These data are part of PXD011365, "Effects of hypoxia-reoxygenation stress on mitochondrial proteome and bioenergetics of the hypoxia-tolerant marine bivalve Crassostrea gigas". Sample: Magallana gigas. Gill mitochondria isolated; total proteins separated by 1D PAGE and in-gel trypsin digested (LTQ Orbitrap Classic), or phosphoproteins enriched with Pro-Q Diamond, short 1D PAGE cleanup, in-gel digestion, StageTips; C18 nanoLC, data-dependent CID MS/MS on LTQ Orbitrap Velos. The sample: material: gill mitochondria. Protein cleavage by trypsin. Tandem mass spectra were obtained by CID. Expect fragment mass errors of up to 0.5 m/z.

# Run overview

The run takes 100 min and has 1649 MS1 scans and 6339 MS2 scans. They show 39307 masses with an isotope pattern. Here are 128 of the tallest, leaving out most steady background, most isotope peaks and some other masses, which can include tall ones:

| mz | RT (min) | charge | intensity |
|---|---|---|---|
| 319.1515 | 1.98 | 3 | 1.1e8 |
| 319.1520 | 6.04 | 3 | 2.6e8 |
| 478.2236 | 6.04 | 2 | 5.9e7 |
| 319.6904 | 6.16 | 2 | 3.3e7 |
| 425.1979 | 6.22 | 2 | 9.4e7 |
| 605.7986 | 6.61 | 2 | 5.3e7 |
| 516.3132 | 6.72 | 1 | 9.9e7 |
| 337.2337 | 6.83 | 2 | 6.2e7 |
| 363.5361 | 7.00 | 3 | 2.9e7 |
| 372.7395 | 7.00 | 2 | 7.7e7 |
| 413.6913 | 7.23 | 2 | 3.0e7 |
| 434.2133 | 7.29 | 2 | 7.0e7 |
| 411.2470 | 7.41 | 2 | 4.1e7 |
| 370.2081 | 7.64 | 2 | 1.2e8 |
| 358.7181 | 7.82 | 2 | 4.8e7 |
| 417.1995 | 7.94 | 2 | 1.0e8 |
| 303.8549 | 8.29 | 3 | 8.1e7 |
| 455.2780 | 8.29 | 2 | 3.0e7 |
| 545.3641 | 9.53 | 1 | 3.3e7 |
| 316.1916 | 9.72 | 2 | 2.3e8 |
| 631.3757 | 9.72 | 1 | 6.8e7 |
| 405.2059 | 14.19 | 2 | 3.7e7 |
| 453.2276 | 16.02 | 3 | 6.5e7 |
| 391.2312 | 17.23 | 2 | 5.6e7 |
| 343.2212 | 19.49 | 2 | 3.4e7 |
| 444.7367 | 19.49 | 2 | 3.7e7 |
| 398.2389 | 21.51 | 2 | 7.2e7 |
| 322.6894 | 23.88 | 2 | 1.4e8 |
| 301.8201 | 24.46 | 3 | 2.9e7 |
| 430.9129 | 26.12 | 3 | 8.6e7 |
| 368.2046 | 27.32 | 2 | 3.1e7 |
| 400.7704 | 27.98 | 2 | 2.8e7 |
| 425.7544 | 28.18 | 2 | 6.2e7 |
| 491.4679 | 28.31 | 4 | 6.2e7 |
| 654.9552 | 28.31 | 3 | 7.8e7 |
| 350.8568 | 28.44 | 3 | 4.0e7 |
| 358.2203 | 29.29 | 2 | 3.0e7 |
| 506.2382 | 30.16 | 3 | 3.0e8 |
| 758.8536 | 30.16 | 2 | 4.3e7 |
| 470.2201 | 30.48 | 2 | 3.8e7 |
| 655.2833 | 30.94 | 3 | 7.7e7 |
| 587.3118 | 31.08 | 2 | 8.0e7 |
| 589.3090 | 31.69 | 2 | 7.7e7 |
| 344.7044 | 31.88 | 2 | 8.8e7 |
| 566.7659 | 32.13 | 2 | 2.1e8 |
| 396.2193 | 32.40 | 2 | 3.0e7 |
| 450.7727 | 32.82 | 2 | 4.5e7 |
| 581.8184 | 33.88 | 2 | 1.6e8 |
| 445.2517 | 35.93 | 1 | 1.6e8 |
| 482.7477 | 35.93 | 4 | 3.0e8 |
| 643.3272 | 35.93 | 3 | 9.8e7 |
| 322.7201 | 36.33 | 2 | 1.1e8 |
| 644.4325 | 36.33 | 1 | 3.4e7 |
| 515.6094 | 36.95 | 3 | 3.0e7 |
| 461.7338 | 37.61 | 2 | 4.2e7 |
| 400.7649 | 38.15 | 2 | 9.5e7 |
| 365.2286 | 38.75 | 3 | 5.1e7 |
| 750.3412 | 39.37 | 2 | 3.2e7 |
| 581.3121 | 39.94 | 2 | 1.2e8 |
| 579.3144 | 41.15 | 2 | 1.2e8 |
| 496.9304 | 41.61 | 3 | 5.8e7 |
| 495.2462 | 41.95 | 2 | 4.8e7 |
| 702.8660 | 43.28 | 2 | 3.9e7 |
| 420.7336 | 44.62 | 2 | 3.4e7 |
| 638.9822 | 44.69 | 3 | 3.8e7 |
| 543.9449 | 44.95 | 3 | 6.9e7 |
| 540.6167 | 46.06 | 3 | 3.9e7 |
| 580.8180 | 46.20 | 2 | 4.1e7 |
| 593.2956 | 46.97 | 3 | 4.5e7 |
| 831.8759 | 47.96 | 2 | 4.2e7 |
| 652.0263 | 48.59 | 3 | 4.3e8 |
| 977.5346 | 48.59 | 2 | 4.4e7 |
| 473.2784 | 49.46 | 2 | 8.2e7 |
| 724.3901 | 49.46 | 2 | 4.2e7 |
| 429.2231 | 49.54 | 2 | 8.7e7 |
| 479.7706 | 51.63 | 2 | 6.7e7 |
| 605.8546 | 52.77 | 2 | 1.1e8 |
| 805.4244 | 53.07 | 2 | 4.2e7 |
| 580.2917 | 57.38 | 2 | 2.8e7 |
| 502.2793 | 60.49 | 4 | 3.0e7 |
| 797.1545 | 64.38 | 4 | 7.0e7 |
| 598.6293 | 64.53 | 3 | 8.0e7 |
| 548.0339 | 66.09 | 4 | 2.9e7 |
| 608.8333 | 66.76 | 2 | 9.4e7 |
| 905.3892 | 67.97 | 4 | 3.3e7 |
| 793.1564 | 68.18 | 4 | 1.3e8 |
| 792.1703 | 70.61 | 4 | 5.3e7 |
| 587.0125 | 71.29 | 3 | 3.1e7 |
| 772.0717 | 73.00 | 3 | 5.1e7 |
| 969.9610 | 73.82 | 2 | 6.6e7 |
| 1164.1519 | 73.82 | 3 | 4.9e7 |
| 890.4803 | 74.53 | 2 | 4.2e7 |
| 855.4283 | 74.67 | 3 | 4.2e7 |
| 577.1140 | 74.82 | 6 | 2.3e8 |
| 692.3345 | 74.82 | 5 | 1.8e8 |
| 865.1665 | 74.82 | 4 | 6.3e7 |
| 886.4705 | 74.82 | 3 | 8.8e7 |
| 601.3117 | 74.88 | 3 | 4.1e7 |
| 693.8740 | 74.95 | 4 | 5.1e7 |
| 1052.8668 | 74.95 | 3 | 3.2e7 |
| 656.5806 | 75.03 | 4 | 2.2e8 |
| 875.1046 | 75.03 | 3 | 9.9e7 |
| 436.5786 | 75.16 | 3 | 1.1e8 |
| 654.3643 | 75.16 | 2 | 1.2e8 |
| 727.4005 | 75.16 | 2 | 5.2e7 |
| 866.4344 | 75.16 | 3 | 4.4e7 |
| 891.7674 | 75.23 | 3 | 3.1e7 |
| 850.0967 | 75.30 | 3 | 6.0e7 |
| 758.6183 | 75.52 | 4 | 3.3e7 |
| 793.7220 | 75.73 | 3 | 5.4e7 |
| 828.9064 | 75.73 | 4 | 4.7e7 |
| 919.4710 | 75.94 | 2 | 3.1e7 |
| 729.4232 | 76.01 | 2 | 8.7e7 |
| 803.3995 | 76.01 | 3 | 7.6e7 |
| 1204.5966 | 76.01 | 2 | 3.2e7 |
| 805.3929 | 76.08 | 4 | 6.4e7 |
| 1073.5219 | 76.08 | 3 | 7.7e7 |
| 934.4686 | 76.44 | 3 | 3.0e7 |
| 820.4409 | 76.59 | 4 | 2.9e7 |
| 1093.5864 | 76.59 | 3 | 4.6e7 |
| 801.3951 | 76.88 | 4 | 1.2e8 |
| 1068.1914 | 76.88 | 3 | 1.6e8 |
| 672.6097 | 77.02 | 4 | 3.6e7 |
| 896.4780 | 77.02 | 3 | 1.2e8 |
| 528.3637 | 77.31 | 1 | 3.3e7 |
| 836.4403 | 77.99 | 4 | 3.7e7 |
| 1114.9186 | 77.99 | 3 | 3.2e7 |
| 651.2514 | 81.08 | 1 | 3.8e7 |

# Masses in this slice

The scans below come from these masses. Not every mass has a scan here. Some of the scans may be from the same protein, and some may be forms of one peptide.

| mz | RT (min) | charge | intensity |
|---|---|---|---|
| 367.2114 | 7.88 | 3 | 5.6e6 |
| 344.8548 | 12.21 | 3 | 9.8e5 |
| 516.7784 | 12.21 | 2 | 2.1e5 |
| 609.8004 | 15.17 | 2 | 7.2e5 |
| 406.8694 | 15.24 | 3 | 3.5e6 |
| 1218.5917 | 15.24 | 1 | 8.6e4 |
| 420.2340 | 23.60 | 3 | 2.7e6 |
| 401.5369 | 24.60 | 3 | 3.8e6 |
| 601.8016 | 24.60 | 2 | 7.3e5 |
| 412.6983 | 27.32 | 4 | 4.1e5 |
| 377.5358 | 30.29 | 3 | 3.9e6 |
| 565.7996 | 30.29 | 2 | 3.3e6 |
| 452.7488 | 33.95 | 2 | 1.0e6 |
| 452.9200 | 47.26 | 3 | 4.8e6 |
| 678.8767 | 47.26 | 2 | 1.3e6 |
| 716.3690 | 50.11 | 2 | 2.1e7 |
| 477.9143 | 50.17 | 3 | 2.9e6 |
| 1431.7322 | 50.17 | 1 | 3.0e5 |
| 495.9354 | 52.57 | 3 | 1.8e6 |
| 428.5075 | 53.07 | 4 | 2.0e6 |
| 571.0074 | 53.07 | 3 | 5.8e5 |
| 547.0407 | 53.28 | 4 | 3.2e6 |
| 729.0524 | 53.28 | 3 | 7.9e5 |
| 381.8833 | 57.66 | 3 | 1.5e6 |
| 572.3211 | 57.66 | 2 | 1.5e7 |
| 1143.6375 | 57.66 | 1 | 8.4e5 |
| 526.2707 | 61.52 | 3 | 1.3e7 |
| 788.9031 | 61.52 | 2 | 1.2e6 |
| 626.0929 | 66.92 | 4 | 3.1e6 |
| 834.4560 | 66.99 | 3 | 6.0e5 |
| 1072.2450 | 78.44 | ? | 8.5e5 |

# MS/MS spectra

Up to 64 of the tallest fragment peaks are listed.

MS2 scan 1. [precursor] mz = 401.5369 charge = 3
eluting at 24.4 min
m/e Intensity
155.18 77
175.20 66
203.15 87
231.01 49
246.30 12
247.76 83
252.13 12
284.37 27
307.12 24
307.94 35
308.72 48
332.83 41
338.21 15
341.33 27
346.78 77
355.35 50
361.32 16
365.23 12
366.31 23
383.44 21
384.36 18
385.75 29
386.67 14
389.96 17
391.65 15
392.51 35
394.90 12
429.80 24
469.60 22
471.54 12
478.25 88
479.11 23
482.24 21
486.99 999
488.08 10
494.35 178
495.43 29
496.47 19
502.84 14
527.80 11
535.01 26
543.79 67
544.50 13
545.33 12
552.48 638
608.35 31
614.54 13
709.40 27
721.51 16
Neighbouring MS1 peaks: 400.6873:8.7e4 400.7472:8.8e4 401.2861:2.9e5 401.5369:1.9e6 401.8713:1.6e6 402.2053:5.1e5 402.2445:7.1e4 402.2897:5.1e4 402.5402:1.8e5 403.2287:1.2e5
Leading candidate: VMNHLNPYSK, probability 0.99
From: Large ribosomal subunit protein uL4 C-terminal domain-containing protein (A0A8W8I0U1, Magallana gigas)
Peak identities: 494.35: y4, 247.76: y4^2+, 608.35: y5, 429.80: y7^2+, 486.99: y8^2+, 552.48: y9^2+, 231.01: b2, 482.24: b4, 709.40: b6, 355.35: b6^2+, 203.15: a2, 495.43: y4 isotope

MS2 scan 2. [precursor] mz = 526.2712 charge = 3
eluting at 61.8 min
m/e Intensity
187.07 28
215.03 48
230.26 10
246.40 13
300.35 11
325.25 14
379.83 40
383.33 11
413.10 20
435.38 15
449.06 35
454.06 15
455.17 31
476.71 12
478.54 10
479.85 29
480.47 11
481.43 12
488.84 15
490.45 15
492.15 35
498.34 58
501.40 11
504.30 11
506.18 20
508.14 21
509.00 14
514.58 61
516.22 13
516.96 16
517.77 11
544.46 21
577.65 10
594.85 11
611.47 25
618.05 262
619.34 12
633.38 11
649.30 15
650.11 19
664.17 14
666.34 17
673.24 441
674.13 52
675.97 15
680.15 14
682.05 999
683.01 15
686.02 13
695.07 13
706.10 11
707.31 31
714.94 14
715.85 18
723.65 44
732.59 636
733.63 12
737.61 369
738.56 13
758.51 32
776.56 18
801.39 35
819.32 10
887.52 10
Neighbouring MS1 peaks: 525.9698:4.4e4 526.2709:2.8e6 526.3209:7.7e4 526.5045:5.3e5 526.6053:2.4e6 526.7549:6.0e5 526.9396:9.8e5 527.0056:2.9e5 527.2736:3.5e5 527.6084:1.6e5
Leading candidate: ITQFEAEFLDHVK, probability 0.99
From: ATP synthase subunit alpha (CGI_10024501, K1R6Z7, Magallana gigas)
Peak identities: 498.34: y4, 611.47: y5, 758.51: y6, 379.83: y6^2+, 479.85: y8^2+, 544.46: y9^2+, 618.05: y10^2+, 682.05: y11^2+, 455.17: y11^3+, 732.59: y12^2+, 215.03: b2, 801.39: b7-H2O, 187.07: a2

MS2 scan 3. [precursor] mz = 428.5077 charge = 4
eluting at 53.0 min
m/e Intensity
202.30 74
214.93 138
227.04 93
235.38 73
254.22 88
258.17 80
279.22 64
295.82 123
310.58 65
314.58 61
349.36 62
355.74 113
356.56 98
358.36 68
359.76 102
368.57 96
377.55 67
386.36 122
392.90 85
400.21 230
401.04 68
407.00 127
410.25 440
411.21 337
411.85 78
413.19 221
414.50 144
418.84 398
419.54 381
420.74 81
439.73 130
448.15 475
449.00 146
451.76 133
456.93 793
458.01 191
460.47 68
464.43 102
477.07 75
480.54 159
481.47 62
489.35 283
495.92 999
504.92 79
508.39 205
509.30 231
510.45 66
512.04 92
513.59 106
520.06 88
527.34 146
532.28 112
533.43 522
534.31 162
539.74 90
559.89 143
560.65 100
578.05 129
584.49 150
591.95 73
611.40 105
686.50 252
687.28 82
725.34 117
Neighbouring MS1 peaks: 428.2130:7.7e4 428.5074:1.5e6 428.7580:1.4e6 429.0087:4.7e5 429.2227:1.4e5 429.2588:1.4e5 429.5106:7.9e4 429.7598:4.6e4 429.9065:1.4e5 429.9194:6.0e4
Leading candidate: LLKSDEIQSALRLPK, probability 0.95
From: Large ribosomal subunit protein uL4 C-terminal domain-containing protein (A0A8W8I0U1, Magallana gigas)
Peak identities: 349.36: y6^2+, 392.90: y7^2+, 456.93: y8^2+, 578.05: y10^2+, 495.92: y13^3+, 533.43: y14^3+, 279.22: b5^2+, 686.50: b6, 400.21: b7^2+, 464.43: b8^2+, 513.59: y9^2+ or y4

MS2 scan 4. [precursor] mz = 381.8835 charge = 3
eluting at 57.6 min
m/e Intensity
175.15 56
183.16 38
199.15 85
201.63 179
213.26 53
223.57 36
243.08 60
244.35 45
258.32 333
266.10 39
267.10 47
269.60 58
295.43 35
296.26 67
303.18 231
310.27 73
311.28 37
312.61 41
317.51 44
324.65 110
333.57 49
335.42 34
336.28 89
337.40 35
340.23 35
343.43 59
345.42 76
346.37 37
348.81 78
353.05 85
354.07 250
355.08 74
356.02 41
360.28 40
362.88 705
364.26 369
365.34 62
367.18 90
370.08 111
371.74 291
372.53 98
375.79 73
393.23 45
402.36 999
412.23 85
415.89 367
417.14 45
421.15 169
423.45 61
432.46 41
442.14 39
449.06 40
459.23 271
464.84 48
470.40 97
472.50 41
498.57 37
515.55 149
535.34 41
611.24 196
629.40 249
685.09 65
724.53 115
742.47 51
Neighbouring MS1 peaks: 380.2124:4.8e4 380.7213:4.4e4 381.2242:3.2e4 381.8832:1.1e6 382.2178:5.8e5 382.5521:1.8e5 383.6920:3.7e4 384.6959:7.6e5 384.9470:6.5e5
Leading candidate: EALSDLIVQR, probability 0.99
From: NADH dehydrogenase [ubiquinone] 1 alpha subcomplex subunit 9, mitochondrial (A0A8W8N6W0, Magallana gigas)
Peak identities: 175.15: y1, 303.18: y2, 402.36: y3, 515.55: y4, 415.89: y7^2+, 472.50: y8^2+, 629.40: b6, 742.47: b7, 371.74: b7^2+, 421.15: b8^2+, 183.16: b2-H2O, 296.26: b3-H2O, 724.53: b7-H2O, 362.88: b7-H2O^2+, 258.32: y4^2+ or b5^2+

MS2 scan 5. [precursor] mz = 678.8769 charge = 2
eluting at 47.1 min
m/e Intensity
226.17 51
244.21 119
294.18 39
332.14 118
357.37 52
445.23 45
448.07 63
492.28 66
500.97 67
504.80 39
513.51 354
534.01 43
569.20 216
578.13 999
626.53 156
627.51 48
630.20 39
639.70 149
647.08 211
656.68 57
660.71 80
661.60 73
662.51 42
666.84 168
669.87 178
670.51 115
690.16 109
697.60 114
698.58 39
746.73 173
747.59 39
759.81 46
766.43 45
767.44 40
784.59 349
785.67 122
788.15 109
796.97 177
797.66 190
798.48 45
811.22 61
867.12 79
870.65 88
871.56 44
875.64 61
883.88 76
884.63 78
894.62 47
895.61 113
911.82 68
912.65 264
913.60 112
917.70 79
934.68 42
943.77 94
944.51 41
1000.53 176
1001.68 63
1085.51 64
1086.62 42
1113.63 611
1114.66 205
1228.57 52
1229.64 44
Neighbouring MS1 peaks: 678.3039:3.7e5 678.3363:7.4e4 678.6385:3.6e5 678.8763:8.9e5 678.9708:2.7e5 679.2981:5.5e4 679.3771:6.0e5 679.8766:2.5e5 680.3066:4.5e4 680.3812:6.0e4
Leading candidate: SDEIQSALRLPK, probability 0.99
From: Large ribosomal subunit protein uL4 C-terminal domain-containing protein (A0A8W8I0U1, Magallana gigas)
Peak identities: 244.21: y2, 357.37: y3, 626.53: y5, 697.60: y6, 784.59: y7, 912.65: y8, 578.13: y10^2+, 332.14: b3, 445.23: b4, 1000.53: b9, 1113.63: b10, 226.17: y2-H2O, 894.62: y8-H2O, 895.61: y8-NH3, 513.51: y4 or y9^2+, 669.87: prec-H2O^2+, 627.51: y5 isotope, 698.58: y6 isotope, 785.67: y7 isotope, 913.60: y8 isotope, 1001.68: b9 isotope, 1114.66: b10 isotope

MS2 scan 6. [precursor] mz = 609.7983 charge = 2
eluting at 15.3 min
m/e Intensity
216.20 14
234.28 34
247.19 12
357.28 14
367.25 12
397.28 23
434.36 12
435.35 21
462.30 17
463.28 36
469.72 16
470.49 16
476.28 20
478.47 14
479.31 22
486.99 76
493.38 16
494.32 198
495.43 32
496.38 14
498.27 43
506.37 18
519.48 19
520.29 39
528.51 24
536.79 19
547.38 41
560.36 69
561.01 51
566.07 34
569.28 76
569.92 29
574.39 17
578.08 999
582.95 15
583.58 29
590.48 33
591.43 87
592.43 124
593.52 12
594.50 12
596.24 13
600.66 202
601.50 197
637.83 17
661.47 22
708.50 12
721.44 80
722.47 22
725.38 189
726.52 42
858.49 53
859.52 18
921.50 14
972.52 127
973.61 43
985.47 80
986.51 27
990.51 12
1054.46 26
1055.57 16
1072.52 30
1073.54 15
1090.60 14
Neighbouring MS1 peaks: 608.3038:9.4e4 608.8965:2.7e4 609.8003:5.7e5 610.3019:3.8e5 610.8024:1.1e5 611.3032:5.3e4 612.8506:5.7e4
Against scan 1, the neutral mass is about 15.99 Da heavier. Shared peaks include that scan's y4 and y8^2+. Shifted by that mass, divided by the ion's charge: that scan's b4 to 498.27, b6 to 725.38, y9^2+ to 560.36.
Leading candidate: VM(ox)NHLNPYSK, probability 0.99
From: Large ribosomal subunit protein uL4 C-terminal domain-containing protein (A0A8W8I0U1, Magallana gigas)
Peak identities: 234.28: y2, 397.28: y3, 494.32: y4, 721.44: y6, 858.49: y7, 972.52: y8, 486.99: y8^2+, 560.36: y9^2+, 498.27: b4, 725.38: b6, 985.47: b8, 1072.52: b9, 590.48: y5-H2O, 591.43: y5-NH3, 1054.46: b9-H2O, 600.66: prec-H2O^2+, 495.43: y4 isotope, 722.47: y6 isotope, 726.52: b6 isotope, 859.52: y7 isotope, 973.61: y8 isotope, 986.51: b8 isotope, 1073.54: b9 isotope

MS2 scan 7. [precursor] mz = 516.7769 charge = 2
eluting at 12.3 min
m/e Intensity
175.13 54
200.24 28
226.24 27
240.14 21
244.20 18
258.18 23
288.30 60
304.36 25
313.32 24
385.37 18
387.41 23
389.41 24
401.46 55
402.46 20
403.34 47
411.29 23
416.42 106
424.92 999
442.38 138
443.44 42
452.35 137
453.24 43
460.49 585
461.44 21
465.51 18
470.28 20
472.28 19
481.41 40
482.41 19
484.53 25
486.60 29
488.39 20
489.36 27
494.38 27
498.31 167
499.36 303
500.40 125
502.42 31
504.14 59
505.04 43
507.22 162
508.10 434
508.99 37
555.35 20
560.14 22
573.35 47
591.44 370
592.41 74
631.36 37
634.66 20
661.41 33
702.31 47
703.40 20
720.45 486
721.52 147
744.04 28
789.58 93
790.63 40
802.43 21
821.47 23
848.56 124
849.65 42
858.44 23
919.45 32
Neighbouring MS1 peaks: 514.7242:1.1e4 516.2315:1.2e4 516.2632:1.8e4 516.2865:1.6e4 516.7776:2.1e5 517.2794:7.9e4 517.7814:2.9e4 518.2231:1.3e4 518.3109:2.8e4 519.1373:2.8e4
Leading candidate: IAKEMGVER, probability 0.99
From: NADH dehydrogenase [ubiquinone] 1 alpha subcomplex subunit 9, mitochondrial (A0A8W8N6W0, Magallana gigas)
Peak identities: 175.13: y1, 304.36: y2, 403.34: y3, 591.44: y5, 720.45: y6, 848.56: y7, 424.92: y7^2+, 313.32: b3, 442.38: b4, 858.44: b8, 555.35: b5-H2O, 460.49: y4 or y8^2+, 508.10: prec-H2O^2+, 443.44: b4 isotope, 592.41: y5 isotope, 721.52: y6 isotope, 849.65: y7 isotope

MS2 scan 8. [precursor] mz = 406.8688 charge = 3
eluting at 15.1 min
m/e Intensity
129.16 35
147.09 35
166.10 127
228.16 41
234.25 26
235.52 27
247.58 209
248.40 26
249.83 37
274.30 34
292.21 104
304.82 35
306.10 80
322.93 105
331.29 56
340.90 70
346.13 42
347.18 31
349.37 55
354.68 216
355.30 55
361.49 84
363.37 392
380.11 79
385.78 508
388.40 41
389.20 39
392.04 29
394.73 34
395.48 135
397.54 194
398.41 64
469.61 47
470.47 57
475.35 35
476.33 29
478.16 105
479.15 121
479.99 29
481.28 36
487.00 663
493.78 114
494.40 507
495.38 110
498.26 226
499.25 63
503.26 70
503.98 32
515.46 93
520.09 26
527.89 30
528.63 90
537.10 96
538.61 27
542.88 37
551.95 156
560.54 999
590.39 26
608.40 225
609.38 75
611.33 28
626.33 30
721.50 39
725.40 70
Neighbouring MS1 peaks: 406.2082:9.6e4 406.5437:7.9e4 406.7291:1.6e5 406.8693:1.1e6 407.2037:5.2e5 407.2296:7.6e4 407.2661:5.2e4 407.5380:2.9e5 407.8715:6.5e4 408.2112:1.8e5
The same neutral mass as scan 6, in a different charge state and at about the same time. Recurring here: scan 6's b4, b6, y2, y3, y4, y6, y8^2+ and y9^2+.
Leading candidate: VM(ox)NHLNPYSK, probability 0.99
From: Large ribosomal subunit protein uL4 C-terminal domain-containing protein (A0A8W8I0U1, Magallana gigas)
Peak identities: 234.25: y2, 397.54: y3, 494.40: y4, 608.40: y5, 304.82: y5^2+, 721.50: y6, 361.49: y6^2+, 487.00: y8^2+, 560.54: y9^2+, 498.26: b4, 611.33: b5, 725.40: b6, 363.37: b6^2+, 537.10: b9^2+, 398.41: y3 isotope, 495.38: y4 isotope, 499.25: b4 isotope, 609.38: y5 isotope

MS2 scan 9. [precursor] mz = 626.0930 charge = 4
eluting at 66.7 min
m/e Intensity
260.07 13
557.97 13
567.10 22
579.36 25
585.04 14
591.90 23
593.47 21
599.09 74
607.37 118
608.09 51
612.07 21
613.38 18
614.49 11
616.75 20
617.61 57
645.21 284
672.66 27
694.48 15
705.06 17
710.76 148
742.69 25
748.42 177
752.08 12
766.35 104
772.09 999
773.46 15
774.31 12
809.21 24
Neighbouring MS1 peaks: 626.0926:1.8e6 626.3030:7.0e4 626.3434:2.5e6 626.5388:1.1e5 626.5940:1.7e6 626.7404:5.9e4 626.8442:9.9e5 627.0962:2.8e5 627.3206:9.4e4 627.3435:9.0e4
Leading candidate: GMALNLERDNVGVVVFGNDKLIK, probability 0.99
From: ATP synthase subunit alpha (CGI_10024501, K1R6Z7, Magallana gigas)
Peak identities: 567.10: y10^2+, 645.21: y12^2+, 809.21: y15^2+, 591.90: y16^3+, 672.66: y18^3+, 772.09: y21^3+, 607.37: b11^2+ or y11-H2O^2+, 710.76: y19^3+ or b20^3+, 748.42: y20^3+ or b21^3+

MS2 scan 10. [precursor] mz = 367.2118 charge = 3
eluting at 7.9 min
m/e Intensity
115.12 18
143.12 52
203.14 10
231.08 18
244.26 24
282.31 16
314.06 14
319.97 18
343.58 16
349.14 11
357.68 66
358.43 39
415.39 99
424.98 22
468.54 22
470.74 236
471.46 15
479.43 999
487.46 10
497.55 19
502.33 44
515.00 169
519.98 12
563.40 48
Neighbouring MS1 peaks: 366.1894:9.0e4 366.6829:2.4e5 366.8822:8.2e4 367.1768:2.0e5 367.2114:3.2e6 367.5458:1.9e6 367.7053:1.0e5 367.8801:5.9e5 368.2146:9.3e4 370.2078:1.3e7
Leading candidate: AAQNVEAIRK, probability 0.99
From: Large ribosomal subunit protein uL4 C-terminal domain-containing protein (A0A8W8I0U1, Magallana gigas)
Peak identities: 244.26: y4^2+, 358.43: y6^2+, 415.39: y7^2+, 479.43: y8^2+, 515.00: y9^2+, 143.12: b2, 470.74: y8-NH3^2+ or y8-H2O^2+

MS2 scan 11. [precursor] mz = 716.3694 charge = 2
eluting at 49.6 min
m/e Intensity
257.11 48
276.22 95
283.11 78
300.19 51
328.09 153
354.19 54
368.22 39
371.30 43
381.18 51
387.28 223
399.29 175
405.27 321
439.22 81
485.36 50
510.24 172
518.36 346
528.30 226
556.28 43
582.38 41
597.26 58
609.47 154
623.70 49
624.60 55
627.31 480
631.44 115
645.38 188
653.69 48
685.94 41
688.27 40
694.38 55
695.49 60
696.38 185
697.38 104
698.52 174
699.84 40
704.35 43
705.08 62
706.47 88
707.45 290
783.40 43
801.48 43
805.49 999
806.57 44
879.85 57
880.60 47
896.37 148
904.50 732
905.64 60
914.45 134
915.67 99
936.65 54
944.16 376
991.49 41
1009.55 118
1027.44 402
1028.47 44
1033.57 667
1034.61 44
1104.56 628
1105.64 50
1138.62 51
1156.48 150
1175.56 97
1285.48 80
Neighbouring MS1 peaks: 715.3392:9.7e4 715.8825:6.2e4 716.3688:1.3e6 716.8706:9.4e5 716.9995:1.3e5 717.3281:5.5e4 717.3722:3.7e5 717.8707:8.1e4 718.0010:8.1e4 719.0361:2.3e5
Leading candidate: AAGGAAEVSSILEEK, probability 0.99
From: ATP synthase subunit alpha (CGI_10024501, K1R6Z7, Magallana gigas)
Peak identities: 276.22: y2, 405.27: y3, 518.36: y4, 631.44: y5, 805.49: y7, 904.50: y8, 1033.57: y9, 1104.56: y10, 1175.56: y11, 645.38: y13^2+, 257.11: b4, 328.09: b5, 399.29: b6, 528.30: b7, 627.31: b8, 801.48: b10, 914.45: b11, 1027.44: b12, 1156.48: b13, 1285.48: b14, 387.28: y3-H2O, 381.18: b6-H2O, 510.24: b7-H2O, 609.47: b8-H2O, 696.38: b9-H2O, 783.40: b10-H2O, 896.37: b11-H2O, 1009.55: b12-H2O, 1138.62: b13-H2O, 300.19: a5, 371.30: a6, 707.45: prec-H2O^2+, 697.38: b9-H2O isotope, 806.57: y7 isotope, 905.64: y8 isotope, 1028.47: b12 isotope, 1034.61: y9 isotope, 1105.64: y10 isotope

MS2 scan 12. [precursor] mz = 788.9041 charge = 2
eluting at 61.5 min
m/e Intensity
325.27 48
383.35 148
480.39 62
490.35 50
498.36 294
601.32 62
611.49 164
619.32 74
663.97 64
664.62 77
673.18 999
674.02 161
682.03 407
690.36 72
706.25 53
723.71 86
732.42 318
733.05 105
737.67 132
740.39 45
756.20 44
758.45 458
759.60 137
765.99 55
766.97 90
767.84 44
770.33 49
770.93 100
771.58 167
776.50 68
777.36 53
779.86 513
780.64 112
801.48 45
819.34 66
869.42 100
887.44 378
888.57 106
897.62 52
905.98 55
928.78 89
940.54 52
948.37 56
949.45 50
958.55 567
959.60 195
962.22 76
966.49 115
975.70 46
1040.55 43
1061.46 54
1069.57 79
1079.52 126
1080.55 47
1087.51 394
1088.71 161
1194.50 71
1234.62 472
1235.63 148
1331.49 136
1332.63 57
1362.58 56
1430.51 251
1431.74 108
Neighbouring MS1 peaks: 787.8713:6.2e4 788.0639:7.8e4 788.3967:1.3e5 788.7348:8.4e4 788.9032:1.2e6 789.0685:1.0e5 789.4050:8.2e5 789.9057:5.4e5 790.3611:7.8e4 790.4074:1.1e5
The same neutral mass as scan 2, in a different charge state and at about the same time. The peaks in common include scan 2's y4, y5, y6, y11^2+ and y12^2+.
Leading candidate: ITQFEAEFLDHVK, probability 0.99
From: ATP synthase subunit alpha (CGI_10024501, K1R6Z7, Magallana gigas)
Peak identities: 383.35: y3, 498.36: y4, 611.49: y5, 758.45: y6, 887.44: y7, 958.55: y8, 1087.51: y9, 1234.62: y10, 1362.58: y11, 682.03: y11^2+, 732.42: y12^2+, 490.35: b4, 619.32: b5, 690.36: b6, 819.34: b7, 966.49: b8, 1079.52: b9, 1194.50: b10, 740.39: y6-H2O, 869.42: y7-H2O, 940.54: y8-H2O, 1069.57: y9-H2O, 325.27: b3-H2O, 601.32: b5-H2O, 801.48: b7-H2O, 948.37: b8-H2O, 1061.46: b9-H2O, 779.86: prec-H2O^2+, 759.60: y6 isotope, 888.57: y7 isotope, 959.60: y8 isotope, 1080.55: b9 isotope, 1235.63: y10 isotope

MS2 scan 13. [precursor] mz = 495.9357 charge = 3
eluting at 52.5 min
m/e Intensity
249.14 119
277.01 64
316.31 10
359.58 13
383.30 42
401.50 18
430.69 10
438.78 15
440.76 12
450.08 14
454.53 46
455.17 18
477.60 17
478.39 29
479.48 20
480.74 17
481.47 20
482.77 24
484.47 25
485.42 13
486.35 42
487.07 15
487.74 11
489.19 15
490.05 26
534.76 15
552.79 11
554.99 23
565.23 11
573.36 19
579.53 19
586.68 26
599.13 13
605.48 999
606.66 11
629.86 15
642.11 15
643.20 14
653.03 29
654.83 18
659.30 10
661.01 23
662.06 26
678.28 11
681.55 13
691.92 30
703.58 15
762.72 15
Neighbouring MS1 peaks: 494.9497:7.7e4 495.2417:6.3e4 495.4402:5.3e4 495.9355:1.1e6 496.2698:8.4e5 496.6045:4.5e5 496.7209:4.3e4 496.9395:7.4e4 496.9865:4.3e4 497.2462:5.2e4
Leading candidate: YITDIDVSYIRK, probability 0.99
From: NADH dehydrogenase [ubiquinone] 1 alpha subcomplex subunit 9, mitochondrial (A0A8W8N6W0, Magallana gigas)
Peak identities: 383.30: y6^2+, 554.99: y9^2+, 605.48: y10^2+, 277.01: b2, 653.03: y11-H2O^2+, 249.14: a2, 490.05: prec-H2O^3+

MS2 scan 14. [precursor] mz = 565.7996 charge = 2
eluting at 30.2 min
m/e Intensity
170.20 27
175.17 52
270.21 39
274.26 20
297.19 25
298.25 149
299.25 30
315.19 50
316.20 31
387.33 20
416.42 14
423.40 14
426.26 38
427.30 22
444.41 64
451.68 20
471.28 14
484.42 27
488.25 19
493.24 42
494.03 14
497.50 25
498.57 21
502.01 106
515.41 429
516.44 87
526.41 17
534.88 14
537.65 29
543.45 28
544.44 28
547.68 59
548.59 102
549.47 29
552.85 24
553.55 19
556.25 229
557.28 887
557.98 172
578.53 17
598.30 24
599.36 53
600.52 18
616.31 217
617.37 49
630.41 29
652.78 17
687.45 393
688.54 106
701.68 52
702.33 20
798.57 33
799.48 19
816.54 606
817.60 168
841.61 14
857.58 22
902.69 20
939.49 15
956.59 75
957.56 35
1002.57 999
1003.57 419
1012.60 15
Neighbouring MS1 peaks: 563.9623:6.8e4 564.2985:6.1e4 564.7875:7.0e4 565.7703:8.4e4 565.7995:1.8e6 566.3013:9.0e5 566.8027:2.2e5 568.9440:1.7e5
Leading candidate: KWEGDQLVR, probability 0.99
From: NADH dehydrogenase [ubiquinone] 1 alpha subcomplex subunit 9, mitochondrial (A0A8W8N6W0, Magallana gigas)
Peak identities: 175.17: y1, 274.26: y2, 387.33: y3, 515.41: y4, 630.41: y5, 687.45: y6, 816.54: y7, 1002.57: y8, 502.01: y8^2+, 315.19: b2, 444.41: b3, 616.31: b5, 857.58: b7, 956.59: b8, 798.57: y7-H2O, 297.19: b2-H2O, 298.25: b2-NH3, 426.26: b3-H2O, 484.42: b4-NH3, 598.30: b5-H2O, 599.36: b5-NH3, 557.28: prec-H2O^2+, 516.44: y4 isotope, 600.52: b5-NH3 isotope, 617.37: b5 isotope, 688.54: y6 isotope, 817.60: y7 isotope, 957.56: b8 isotope, 1003.57: y8 isotope

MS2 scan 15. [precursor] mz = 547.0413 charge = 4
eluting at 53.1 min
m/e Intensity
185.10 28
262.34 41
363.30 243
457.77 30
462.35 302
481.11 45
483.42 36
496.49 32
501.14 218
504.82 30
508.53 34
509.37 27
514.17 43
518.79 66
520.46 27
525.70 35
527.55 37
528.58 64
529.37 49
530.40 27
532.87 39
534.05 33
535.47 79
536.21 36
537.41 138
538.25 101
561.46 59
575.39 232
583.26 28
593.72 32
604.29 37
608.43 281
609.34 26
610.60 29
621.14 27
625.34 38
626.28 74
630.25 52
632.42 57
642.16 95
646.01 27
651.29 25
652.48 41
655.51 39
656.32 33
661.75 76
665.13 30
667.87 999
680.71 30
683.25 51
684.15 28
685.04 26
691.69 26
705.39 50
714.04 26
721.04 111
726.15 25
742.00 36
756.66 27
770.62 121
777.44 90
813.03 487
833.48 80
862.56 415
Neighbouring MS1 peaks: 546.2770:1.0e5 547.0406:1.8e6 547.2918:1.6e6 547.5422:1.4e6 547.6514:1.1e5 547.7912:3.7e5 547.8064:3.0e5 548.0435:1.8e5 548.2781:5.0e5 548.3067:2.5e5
Leading candidate: IAPDLTDRDKEDIAAVVTSR, probability 0.99
From: Dihydroorotate dehydrogenase (quinone), mitochondrial (A0A8W8JQE0, Magallana gigas)
Peak identities: 262.34: y2, 363.30: y3, 462.35: y4, 561.46: y5, 632.42: y6, 652.48: y12^2+, 667.87: y18^3+, 185.10: b2, 777.44: b14^2+, 813.03: b15^2+, 862.56: b16^2+, 575.39: b16^3+, 608.43: b17^3+, 642.16: b18^3+

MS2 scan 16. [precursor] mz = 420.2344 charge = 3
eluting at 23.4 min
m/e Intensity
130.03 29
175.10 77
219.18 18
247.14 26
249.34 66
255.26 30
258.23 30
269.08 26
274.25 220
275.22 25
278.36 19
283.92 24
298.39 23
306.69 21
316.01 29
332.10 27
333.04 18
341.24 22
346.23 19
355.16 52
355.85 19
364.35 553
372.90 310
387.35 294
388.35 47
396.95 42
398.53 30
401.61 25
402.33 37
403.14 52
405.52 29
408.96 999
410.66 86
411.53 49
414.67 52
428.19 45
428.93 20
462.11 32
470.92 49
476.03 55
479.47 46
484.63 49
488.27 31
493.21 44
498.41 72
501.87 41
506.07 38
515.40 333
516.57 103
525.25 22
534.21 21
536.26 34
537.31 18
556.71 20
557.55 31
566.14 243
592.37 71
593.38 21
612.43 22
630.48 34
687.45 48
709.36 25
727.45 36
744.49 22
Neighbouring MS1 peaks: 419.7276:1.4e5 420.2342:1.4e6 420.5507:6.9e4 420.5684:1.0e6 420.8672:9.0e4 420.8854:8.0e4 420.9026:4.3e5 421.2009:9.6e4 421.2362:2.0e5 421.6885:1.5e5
Relative to scan 14, the neutral mass is about 128.10 Da heavier. Recurring here: that scan's y1, y2, y3, y4, y5, y6 and y8^2+. Moved by the same mass: that scan's b5 to 744.49 (b6 here).
Leading candidate: KKWEGDQLVR, probability 0.99
From: NADH dehydrogenase [ubiquinone] 1 alpha subcomplex subunit 9, mitochondrial (A0A8W8N6W0, Magallana gigas)
Peak identities: 175.10: y1, 274.25: y2, 387.35: y3, 515.40: y4, 630.48: y5, 687.45: y6, 408.96: y7^2+, 501.87: y8^2+, 566.14: y9^2+, 744.49: b6, 372.90: b6^2+, 388.35: y3 isotope, 516.57: y4 isotope

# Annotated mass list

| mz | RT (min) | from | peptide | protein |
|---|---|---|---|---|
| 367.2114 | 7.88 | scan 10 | AAQNVEAIRK | Large ribosomal subunit protein uL4 C-terminal domain-containing protein (A0A8W8I0U1) |
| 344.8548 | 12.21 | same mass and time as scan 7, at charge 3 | IAKEMGVER | NADH dehydrogenase [ubiquinone] 1 alpha subcomplex subunit 9, mitochondrial (A0A8W8N6W0) |
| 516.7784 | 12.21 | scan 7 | IAKEMGVER | NADH dehydrogenase [ubiquinone] 1 alpha subcomplex subunit 9, mitochondrial (A0A8W8N6W0) |
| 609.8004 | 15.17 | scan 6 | VM(ox)NHLNPYSK | Large ribosomal subunit protein uL4 C-terminal domain-containing protein (A0A8W8I0U1) |
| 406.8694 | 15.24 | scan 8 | VM(ox)NHLNPYSK | Large ribosomal subunit protein uL4 C-terminal domain-containing protein (A0A8W8I0U1) |
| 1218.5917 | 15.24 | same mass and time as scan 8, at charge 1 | VM(ox)NHLNPYSK | Large ribosomal subunit protein uL4 C-terminal domain-containing protein (A0A8W8I0U1) |
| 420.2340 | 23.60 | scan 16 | KKWEGDQLVR | NADH dehydrogenase [ubiquinone] 1 alpha subcomplex subunit 9, mitochondrial (A0A8W8N6W0) |
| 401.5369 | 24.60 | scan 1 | VMNHLNPYSK | Large ribosomal subunit protein uL4 C-terminal domain-containing protein (A0A8W8I0U1) |
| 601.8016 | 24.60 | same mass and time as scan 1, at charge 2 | VMNHLNPYSK | Large ribosomal subunit protein uL4 C-terminal domain-containing protein (A0A8W8I0U1) |
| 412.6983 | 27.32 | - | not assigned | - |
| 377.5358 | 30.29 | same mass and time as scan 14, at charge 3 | KWEGDQLVR | NADH dehydrogenase [ubiquinone] 1 alpha subcomplex subunit 9, mitochondrial (A0A8W8N6W0) |
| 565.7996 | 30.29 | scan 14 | KWEGDQLVR | NADH dehydrogenase [ubiquinone] 1 alpha subcomplex subunit 9, mitochondrial (A0A8W8N6W0) |
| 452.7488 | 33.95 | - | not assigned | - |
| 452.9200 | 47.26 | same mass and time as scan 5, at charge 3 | SDEIQSALRLPK | Large ribosomal subunit protein uL4 C-terminal domain-containing protein (A0A8W8I0U1) |
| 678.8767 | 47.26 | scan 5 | SDEIQSALRLPK | Large ribosomal subunit protein uL4 C-terminal domain-containing protein (A0A8W8I0U1) |
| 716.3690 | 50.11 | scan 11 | AAGGAAEVSSILEEK | ATP synthase subunit alpha (K1R6Z7) |
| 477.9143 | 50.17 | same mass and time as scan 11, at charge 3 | AAGGAAEVSSILEEK | ATP synthase subunit alpha (K1R6Z7) |
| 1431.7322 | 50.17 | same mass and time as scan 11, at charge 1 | AAGGAAEVSSILEEK | ATP synthase subunit alpha (K1R6Z7) |
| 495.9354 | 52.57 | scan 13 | YITDIDVSYIRK | NADH dehydrogenase [ubiquinone] 1 alpha subcomplex subunit 9, mitochondrial (A0A8W8N6W0) |
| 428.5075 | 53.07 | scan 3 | LLKSDEIQSALRLPK | Large ribosomal subunit protein uL4 C-terminal domain-containing protein (A0A8W8I0U1) |
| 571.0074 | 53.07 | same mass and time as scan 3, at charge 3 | LLKSDEIQSALRLPK | Large ribosomal subunit protein uL4 C-terminal domain-containing protein (A0A8W8I0U1) |
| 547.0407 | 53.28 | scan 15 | IAPDLTDRDKEDIAAVVTSR | Dihydroorotate dehydrogenase (quinone), mitochondrial (A0A8W8JQE0) |
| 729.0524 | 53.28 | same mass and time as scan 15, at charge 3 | IAPDLTDRDKEDIAAVVTSR | Dihydroorotate dehydrogenase (quinone), mitochondrial (A0A8W8JQE0) |
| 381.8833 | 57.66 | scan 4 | EALSDLIVQR | NADH dehydrogenase [ubiquinone] 1 alpha subcomplex subunit 9, mitochondrial (A0A8W8N6W0) |
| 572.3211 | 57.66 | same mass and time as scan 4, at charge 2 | EALSDLIVQR | NADH dehydrogenase [ubiquinone] 1 alpha subcomplex subunit 9, mitochondrial (A0A8W8N6W0) |
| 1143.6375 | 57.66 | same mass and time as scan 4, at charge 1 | EALSDLIVQR | NADH dehydrogenase [ubiquinone] 1 alpha subcomplex subunit 9, mitochondrial (A0A8W8N6W0) |
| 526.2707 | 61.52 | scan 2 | ITQFEAEFLDHVK | ATP synthase subunit alpha (K1R6Z7) |
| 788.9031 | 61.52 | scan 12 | ITQFEAEFLDHVK | ATP synthase subunit alpha (K1R6Z7) |
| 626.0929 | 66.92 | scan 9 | GMALNLERDNVGVVVFGNDKLIK | ATP synthase subunit alpha (K1R6Z7) |
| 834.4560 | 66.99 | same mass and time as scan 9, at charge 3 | GMALNLERDNVGVVVFGNDKLIK | ATP synthase subunit alpha (K1R6Z7) |
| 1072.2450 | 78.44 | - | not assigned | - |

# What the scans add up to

- Scans 1, 3, 5, 6, 8 and 10: 4 peptides of Large ribosomal subunit protein uL4 C-terminal domain-containing protein (A0A8W8I0U1, Magallana gigas). These scans cover residues 291-305, 324-333 and 338-347 of its 383 residues.
- Scans 2, 9, 11 and 12: 3 peptides of ATP synthase subunit alpha (CGI_10024501, K1R6Z7, Magallana gigas). These scans cover residues 44-58, 105-127 and 505-517 of its 553 residues.
- Scans 4, 7, 13, 14 and 16: 5 peptides of NADH dehydrogenase [ubiquinone] 1 alpha subcomplex subunit 9, mitochondrial (A0A8W8N6W0, Magallana gigas). These scans cover residues 153-161, 193-202, 304-315 and 333-342 of its 394 residues.